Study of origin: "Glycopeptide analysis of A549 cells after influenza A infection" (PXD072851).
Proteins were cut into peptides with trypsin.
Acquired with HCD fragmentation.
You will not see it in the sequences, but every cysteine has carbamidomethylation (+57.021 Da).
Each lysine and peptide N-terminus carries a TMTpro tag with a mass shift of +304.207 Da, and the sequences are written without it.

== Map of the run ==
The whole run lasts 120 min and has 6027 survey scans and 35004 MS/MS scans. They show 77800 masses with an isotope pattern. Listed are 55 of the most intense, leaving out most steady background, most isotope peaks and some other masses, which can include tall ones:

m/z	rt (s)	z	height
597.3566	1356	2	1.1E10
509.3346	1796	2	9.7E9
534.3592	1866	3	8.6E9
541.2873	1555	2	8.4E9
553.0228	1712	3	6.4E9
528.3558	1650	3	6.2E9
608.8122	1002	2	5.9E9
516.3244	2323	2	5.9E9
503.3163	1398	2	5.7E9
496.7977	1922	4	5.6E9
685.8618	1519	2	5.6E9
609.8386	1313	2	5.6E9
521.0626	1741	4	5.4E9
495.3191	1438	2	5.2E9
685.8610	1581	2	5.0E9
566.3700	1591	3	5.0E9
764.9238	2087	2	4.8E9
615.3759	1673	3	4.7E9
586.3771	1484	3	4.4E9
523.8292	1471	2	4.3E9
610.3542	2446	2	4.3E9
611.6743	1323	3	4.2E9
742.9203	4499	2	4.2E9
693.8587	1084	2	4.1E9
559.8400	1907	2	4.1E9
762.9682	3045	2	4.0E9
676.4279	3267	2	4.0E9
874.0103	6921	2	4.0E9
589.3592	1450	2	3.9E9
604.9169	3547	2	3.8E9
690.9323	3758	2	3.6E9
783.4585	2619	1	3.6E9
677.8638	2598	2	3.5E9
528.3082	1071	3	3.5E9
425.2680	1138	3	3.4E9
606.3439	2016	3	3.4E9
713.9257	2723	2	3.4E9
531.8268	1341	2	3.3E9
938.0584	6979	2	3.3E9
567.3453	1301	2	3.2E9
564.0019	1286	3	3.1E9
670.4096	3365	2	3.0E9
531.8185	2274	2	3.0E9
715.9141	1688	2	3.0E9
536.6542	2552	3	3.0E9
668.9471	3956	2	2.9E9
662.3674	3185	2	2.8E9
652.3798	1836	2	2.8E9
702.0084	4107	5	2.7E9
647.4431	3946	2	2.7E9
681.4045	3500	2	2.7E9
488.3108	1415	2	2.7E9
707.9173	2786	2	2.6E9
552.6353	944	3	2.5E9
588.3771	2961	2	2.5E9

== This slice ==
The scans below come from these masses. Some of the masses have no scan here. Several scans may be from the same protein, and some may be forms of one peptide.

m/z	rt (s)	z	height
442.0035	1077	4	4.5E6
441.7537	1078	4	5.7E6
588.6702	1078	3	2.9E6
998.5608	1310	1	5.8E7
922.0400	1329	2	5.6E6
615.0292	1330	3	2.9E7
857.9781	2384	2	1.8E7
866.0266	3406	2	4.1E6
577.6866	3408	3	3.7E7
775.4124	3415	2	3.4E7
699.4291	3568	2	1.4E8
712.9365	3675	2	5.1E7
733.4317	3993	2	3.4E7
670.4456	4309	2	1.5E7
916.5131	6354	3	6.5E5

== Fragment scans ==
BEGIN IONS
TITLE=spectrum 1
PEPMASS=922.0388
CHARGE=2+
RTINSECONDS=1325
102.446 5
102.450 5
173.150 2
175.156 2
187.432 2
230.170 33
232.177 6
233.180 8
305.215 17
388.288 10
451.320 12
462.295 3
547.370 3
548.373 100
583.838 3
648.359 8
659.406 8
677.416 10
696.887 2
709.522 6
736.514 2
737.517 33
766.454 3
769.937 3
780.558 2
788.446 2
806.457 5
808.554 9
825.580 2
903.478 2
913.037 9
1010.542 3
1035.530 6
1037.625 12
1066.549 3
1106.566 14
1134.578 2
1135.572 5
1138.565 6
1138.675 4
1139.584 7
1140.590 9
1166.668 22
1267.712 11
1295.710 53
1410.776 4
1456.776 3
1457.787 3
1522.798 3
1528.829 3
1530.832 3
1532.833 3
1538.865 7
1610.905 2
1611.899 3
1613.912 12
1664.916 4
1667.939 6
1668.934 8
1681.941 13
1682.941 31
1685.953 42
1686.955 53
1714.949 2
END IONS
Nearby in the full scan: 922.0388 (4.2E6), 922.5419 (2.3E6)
Peak annotations:
whole tag 305.215
y(1) 451.320
y(2) 548.373
b(5) 2+ 583.838
b(6) 2+ 648.359
y(3)-H2O 659.406
y(3) 677.416
b(7) 2+ 696.887
a(1) 709.522
b(1) 737.517
a(2) 780.558
y(4)-H2O 788.446
y(4) 806.457
b(2) 808.554
y(5)-NH3 903.478
precursor-H2O 2+ 913.037
y(6) 1035.530
b(4) 1037.625
y(7) 1106.566
a(5) 1138.675
b(5) 1166.668
a(6) 1267.712
b(6) 1295.710
Candidate peptides:
- KADNEEPK	very high
From: Nuclear pore complex protein Nup153 (NUP153, P49790)

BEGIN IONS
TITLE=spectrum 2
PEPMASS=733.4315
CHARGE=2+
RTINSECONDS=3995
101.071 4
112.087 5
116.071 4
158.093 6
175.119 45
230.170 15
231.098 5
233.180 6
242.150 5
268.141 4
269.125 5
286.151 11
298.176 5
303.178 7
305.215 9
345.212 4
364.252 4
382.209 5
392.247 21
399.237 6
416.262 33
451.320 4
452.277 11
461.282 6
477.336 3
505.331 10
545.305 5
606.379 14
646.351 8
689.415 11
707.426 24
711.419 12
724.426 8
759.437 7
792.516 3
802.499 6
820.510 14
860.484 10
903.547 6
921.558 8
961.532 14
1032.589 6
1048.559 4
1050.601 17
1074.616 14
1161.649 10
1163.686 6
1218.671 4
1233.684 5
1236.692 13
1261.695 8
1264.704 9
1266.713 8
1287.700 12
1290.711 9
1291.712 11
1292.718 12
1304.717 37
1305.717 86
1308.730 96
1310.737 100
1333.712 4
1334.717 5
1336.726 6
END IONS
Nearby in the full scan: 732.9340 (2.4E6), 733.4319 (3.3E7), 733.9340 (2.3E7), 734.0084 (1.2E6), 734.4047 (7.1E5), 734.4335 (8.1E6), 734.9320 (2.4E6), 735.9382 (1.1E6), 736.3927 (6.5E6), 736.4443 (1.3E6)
Peak annotations:
imm. Q 101.071
imm. R-NH3 112.087
y(1)-NH3 158.093
y(1) 175.119
y(2)-NH3 286.151
y(2) 303.178
whole tag 305.215
a(1) 364.252
b(1) 392.247
y(3)-NH3 399.237
y(3) 416.262
a(2) 477.336
b(2) 505.331
y(4) 545.305
b(3) 606.379
y(5) 646.351
b(4)-H2O 689.415
b(4) 707.426
precursor-H2O 2+ 724.426
y(6) 759.437
a(5) 792.516
b(5)-H2O 802.499
b(5) 820.510
y(7) 860.484
b(6)-H2O 903.547
b(6) 921.558
y(8) 961.532
b(7)-H2O 1032.589
b(7) 1050.601
y(9) 1074.616
b(8) 1163.686
Candidate peptides:
- SLTTITELQR	very high
From: Uveal autoantigen with coiled-coil domains and ankyrin repeats (UACA, Q9BZF9)

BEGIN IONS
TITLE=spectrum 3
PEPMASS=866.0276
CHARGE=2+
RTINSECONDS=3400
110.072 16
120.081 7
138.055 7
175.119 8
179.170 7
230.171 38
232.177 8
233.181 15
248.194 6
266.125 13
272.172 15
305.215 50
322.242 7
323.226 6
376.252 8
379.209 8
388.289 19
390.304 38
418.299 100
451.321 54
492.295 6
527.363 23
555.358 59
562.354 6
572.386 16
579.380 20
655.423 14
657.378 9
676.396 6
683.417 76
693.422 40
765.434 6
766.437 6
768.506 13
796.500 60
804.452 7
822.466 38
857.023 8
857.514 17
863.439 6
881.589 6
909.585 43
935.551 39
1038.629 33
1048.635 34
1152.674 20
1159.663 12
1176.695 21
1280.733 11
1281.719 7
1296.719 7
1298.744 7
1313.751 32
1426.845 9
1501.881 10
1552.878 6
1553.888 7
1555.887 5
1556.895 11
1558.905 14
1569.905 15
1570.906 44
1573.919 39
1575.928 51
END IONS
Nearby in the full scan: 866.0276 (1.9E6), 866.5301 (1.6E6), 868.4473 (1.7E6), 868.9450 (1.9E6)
Peak annotations:
imm. H 110.072
HQ internal 266.125
whole tag 305.215
HQL internal 379.209
a(1) 390.304
b(1) 418.299
y(1) 451.321
HQLL internal 492.295
a(2) 527.363
b(2) 555.358
y(2)-NH3 562.354
y(2) 579.380
a(3) 655.423
y(8) 2+ 657.378
y(3)-NH3 676.396
b(3) 683.417
y(3) 693.422
a(4) 768.506
b(4) 796.500
y(4)-H2O 804.452
y(4) 822.466
precursor-H2O 2+ 857.023
precursor-NH3 2+ 857.514
a(5) 881.589
b(5) 909.585
y(5) 935.551
b(6) 1038.629
y(6) 1048.635
b(7) 1152.674
y(7)-NH3 1159.663
y(7) 1176.695
b(8) 1280.733
y(8)-NH3 1296.719
y(8) 1313.751
Candidate peptides:
- LHQLLENQK	very high
From: Uveal autoantigen with coiled-coil domains and ankyrin repeats (UACA, Q9BZF9)

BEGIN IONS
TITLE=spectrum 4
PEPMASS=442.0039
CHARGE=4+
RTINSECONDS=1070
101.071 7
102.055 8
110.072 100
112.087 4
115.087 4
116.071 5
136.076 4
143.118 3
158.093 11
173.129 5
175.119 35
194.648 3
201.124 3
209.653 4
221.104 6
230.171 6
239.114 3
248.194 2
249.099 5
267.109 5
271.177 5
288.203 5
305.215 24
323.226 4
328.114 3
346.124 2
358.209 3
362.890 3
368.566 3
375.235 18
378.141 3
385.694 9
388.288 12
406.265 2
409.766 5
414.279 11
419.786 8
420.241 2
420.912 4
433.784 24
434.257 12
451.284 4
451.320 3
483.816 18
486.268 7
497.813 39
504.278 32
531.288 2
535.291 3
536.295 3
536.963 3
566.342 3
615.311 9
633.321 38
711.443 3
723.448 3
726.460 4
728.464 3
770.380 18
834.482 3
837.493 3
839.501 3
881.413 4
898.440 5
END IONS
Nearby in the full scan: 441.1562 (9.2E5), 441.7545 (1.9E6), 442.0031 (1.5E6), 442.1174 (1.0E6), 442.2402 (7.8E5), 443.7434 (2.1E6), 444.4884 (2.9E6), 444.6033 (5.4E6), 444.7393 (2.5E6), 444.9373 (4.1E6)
Peak annotations:
imm. Q 101.071
imm. E 102.055
imm. H 110.072
imm. R-NH3 112.087
y(1)-NH3 158.093
SL-CO internal 173.129
y(1) 175.119
SL internal 201.124
HE-CO internal 239.114
HE-H2O internal 249.099
HE internal 267.109
y(2)-NH3 271.177
y(2) 288.203
whole tag 305.215
EES-H2O internal 328.114
EES internal 346.124
y(3)-NH3 358.209
y(3) 375.235
y(6) 2+ 385.694
a(1) 406.265
b(5) 3+ 420.912
b(2) 2+ 433.784
b(1) 434.257
y(4)-H2O 486.268
b(3) 2+ 497.813
y(4) 504.278
b(4) 2+ 566.342
y(5)-H2O 615.311
y(5) 633.321
y(6) 770.380
y(7)-NH3 881.413
y(7) 898.440
Candidate peptides:
- EKQHEESLR with an M+1 precursor	very high
From: Uveal autoantigen with coiled-coil domains and ankyrin repeats (UACA, Q9BZF9)

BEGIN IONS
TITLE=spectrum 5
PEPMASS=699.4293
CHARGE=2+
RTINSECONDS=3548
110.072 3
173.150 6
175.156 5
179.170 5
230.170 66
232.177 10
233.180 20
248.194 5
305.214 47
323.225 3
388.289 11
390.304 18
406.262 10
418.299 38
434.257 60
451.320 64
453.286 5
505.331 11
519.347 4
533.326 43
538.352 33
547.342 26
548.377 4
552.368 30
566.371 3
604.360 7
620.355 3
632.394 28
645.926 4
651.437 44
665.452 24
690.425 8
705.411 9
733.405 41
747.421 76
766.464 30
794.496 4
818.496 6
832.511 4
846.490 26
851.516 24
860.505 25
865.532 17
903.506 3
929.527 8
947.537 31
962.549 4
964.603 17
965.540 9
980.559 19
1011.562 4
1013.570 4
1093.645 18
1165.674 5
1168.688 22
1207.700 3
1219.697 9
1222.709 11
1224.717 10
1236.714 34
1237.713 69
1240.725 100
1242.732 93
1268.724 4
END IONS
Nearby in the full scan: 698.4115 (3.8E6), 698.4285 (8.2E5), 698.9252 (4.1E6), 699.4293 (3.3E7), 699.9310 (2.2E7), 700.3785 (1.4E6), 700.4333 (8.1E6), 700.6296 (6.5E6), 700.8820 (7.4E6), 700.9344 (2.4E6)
Peak annotations:
whole tag 305.214
a(1) 406.262
b(1) 434.257
y(1) 451.320
a(2) 505.331
b(2) 533.326
y(2) 538.352
b(3) 632.394
y(3) 651.437
precursor-H2O 2+ 690.425
b(4) 747.421
y(4) 766.464
a(5) 832.511
b(5) 860.505
y(5) 865.532
b(6)-H2O 929.527
b(6) 947.537
y(6) 964.603
Candidate peptides:
- EVVDLSK	high
From: Uveal autoantigen with coiled-coil domains and ankyrin repeats (UACA, Q9BZF9)

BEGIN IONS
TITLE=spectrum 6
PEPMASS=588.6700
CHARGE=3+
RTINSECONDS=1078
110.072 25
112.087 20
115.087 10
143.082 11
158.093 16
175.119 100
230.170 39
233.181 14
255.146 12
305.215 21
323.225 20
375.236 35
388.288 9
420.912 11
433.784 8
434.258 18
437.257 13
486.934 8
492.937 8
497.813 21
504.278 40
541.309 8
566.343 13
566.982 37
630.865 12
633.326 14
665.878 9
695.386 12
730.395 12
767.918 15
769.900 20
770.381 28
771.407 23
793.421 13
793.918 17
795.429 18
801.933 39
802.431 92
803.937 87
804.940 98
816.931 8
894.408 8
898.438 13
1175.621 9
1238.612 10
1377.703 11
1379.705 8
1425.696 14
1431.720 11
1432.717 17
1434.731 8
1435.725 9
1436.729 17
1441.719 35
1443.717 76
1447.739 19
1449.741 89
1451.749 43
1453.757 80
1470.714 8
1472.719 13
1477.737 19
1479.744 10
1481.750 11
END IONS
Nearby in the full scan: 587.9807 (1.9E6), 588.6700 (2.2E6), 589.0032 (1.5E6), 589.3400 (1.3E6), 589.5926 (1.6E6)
Peak annotations:
imm. H 110.072
imm. R-NH3 112.087
y(1)-NH3 158.093
y(1) 175.119
whole tag 305.215
y(3) 375.236
b(2) 2+ 433.784
b(1) 434.258
b(3) 2+ 497.813
y(4) 504.278
b(4) 2+ 566.343
b(5) 2+ 630.865
y(5) 633.326
y(8) 2+ 665.878
b(6) 2+ 695.386
b(7)-NH3 2+ 730.395
y(6) 770.381
y(7) 898.438
Candidate peptides:
- EKQHEESLR	very high
From: Uveal autoantigen with coiled-coil domains and ankyrin repeats (UACA, Q9BZF9)

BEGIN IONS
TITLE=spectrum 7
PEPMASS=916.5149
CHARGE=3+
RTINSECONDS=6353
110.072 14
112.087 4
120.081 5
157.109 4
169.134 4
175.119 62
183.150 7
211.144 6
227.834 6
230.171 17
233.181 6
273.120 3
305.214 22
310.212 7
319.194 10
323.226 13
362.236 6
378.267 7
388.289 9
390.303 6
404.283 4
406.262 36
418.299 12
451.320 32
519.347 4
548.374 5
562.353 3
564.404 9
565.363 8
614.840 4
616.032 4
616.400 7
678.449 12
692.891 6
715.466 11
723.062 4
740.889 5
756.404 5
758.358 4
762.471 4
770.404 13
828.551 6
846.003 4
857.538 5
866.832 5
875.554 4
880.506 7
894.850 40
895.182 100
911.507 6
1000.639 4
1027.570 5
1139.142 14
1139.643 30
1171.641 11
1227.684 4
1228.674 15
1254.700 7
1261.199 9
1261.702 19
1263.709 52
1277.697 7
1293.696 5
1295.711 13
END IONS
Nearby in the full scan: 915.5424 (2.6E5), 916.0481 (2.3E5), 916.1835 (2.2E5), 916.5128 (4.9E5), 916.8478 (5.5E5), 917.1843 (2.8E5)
Peak annotations:
imm. R-NH3 112.087
y(1)-H2O 157.109
y(1) 175.119
y(2)-NH3 273.120
whole tag 305.214
PLV internal 310.212
a(1) 378.267
b(1) 406.262
y(10) 2+ 614.840
b(3) 616.400
y(11) 2+ 692.891
b(4) 715.466
b(5) 828.551
precursor-CH4SO 3+ 894.850
precursor-CH4SO 3+ iso1 895.182
b(7) 1000.639
y(10) 1228.674
b(20)-H2O 2+ 1277.697
Candidate peptides:
- TPLVLATQM(ox)SRPTICQLLIDR with an M+1 precursor	high
From: Uveal autoantigen with coiled-coil domains and ankyrin repeats (UACA, Q9BZF9)

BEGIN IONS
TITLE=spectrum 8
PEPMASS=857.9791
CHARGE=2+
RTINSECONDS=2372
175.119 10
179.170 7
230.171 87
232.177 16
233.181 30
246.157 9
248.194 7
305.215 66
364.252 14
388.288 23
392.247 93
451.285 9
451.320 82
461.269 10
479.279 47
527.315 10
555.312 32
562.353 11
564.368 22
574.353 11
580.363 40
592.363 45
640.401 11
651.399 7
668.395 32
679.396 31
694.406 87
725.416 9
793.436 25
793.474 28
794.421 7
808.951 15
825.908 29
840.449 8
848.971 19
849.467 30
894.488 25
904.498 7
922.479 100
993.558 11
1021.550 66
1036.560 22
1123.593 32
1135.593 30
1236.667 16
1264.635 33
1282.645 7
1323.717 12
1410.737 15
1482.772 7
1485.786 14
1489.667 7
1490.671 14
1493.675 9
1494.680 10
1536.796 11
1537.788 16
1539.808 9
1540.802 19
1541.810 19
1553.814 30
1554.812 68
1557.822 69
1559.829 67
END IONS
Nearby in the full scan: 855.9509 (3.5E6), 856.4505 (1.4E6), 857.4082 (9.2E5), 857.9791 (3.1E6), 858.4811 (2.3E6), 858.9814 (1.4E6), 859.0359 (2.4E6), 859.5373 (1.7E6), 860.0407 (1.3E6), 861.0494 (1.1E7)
Peak annotations:
whole tag 305.215
a(1) 364.252
b(1) 392.247
a(2) 451.285
y(1) 451.320
b(2)-H2O 461.269
b(2) 479.279
y(2)-H2O 562.353
a(3) 564.368
b(3)-H2O 574.353
y(2) 580.363
b(3) 592.363
a(4) 651.399
b(4) 679.396
y(3) 694.406
b(5) 793.436
y(4) 793.474
precursor-H2O 2+ 848.971
precursor-NH3 2+ 849.467
a(6) 894.488
y(5)-H2O 904.498
b(6) 922.479
a(7) 993.558
b(7) 1021.550
y(6) 1036.560
y(7) 1123.593
b(8) 1135.593
y(8) 1236.667
b(9) 1264.635
y(9) 1323.717
Candidate peptides:
- SSLSNEVNEK	very high
From: Uveal autoantigen with coiled-coil domains and ankyrin repeats (UACA, Q9BZF9)

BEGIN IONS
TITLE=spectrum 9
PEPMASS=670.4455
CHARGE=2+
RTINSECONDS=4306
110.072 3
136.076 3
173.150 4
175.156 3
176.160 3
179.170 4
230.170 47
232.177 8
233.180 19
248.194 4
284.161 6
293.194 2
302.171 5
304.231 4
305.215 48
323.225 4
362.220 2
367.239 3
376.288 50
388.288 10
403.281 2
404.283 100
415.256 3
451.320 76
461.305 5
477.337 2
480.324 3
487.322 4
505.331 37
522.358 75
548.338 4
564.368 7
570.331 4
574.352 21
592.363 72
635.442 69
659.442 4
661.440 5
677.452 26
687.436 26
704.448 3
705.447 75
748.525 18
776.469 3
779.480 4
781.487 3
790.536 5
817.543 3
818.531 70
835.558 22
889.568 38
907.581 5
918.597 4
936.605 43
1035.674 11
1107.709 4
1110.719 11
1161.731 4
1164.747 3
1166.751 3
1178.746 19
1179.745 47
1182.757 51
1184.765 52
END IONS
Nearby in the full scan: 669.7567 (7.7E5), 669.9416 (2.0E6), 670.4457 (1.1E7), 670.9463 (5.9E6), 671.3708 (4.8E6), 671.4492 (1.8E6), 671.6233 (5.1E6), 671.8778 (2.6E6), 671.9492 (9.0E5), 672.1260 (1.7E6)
Peak annotations:
TSI-H2O internal 284.161
TSI internal 302.171
whole tag 305.215
a(1) 376.288
b(1) 404.283
TSIL internal 415.256
y(1) 451.320
a(2) 477.337
b(2)-H2O 487.322
b(2) 505.331
y(2) 522.358
a(3) 564.368
b(3)-H2O 574.352
b(3) 592.363
y(3) 635.442
precursor-H2O 2+ 661.440
a(4) 677.452
b(4)-H2O 687.436
b(4) 705.447
y(4) 748.525
a(5) 790.536
y(5)-H2O 817.543
b(5) 818.531
y(5) 835.558
b(6) 889.568
y(6)-H2O 918.597
y(6) 936.605
Candidate peptides:
- VTSILAK	very high
From: Uveal autoantigen with coiled-coil domains and ankyrin repeats (UACA, Q9BZF9)

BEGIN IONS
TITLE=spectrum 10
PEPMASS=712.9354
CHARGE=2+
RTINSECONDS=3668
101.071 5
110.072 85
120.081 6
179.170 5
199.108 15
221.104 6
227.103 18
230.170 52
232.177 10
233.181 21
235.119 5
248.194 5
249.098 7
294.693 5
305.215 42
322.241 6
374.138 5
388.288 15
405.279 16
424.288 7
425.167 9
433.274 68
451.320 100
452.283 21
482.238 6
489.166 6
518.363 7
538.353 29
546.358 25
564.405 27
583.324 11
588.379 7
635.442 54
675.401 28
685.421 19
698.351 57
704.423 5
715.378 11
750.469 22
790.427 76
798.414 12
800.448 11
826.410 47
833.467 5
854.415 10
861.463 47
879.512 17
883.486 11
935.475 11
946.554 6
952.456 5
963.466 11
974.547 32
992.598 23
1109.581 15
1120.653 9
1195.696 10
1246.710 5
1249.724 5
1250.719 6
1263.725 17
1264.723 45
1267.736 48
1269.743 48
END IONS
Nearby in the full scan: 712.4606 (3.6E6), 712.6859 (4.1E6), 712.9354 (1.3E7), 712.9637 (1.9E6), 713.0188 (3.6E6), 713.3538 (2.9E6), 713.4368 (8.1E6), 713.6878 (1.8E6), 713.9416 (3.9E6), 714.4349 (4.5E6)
Peak annotations:
imm. Q 101.071
whole tag 305.215
a(1) 405.279
b(1) 433.274
y(1) 451.320
a(2) 518.363
b(2) 546.358
y(2) 564.405
y(3) 635.442
b(3) 675.401
precursor-NH3 2+ 704.423
y(4) 750.469
b(4) 790.427
a(5) 833.467
b(5) 861.463
y(5) 879.512
a(6) 946.554
b(6) 974.547
y(6) 992.598
Candidate peptides:
- QLEDALK	very high
From: Uveal autoantigen with coiled-coil domains and ankyrin repeats (UACA, Q9BZF9)

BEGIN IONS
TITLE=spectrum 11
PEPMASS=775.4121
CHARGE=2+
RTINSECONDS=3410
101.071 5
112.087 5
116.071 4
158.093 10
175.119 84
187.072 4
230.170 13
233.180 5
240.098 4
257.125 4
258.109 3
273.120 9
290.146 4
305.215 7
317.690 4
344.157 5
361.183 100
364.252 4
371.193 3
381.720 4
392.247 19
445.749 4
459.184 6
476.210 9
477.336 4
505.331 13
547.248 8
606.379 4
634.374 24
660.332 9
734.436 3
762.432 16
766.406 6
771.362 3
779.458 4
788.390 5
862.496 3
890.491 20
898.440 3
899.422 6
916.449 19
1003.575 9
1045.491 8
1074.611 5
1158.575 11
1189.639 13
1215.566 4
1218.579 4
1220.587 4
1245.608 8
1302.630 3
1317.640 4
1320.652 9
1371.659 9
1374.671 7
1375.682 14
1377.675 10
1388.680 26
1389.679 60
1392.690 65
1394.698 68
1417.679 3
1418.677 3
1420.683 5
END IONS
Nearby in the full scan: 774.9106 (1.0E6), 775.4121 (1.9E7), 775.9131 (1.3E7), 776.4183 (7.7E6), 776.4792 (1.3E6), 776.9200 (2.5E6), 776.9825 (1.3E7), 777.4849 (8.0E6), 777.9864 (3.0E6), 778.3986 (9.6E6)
Peak annotations:
imm. Q 101.071
imm. R-NH3 112.087
y(1)-NH3 158.093
y(1) 175.119
AD internal 187.072
EQ-H2O internal 240.098
QQ internal 257.125
EQ internal 258.109
y(2)-NH3 273.120
y(2) 290.146
whole tag 305.215
y(3)-NH3 344.157
y(3) 361.183
a(1) 364.252
LEQ internal 371.193
b(1) 392.247
y(4)-NH3 459.184
y(4) 476.210
a(2) 477.336
b(2) 505.331
y(5) 547.248
a(3) 606.379
b(3) 634.374
y(6) 660.332
a(4) 734.436
b(4) 762.432
precursor-H2O 2+ 766.406
y(7)-NH3 771.362
y(7) 788.390
a(5) 862.496
b(5) 890.491
y(8)-H2O 898.440
y(8)-NH3 899.422
y(8) 916.449
b(6) 1003.575
y(9) 1045.491
b(7) 1074.611
y(10) 1158.575
b(8) 1189.639
Candidate peptides:
- SLEQQLADADR	very high
From: Uveal autoantigen with coiled-coil domains and ankyrin repeats (UACA, Q9BZF9)

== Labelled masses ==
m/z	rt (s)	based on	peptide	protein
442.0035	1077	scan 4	EKQHEESLR with an M+1 precursor	UACA
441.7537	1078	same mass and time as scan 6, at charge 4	EKQHEESLR	UACA
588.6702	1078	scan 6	EKQHEESLR	UACA
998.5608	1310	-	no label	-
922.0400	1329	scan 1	KADNEEPK	NUP153
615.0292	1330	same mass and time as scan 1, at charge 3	KADNEEPK	NUP153
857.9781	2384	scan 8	SSLSNEVNEK	UACA
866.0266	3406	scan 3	LHQLLENQK	UACA
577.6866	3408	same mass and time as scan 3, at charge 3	LHQLLENQK	UACA
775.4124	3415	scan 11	SLEQQLADADR	UACA
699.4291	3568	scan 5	EVVDLSK	UACA
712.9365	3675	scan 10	QLEDALK	UACA
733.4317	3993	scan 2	SLTTITELQR	UACA
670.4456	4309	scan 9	VTSILAK	UACA
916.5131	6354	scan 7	TPLVLATQM(ox)SRPTICQLLIDR with an M+1 precursor	UACA

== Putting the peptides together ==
- Scans 2, 3, 4, 5, 6, 7, 8, 9, 10 and 11: 9 peptides of Uveal autoantigen with coiled-coil domains and ankyrin repeats (UACA, Q9BZF9). These scans cover residues 50-56, 169-189, 356-364, 494-500, 637-646, 1152-1160, 1222-1228, 1296-1305 and 1365-1375 of its 1416 residues.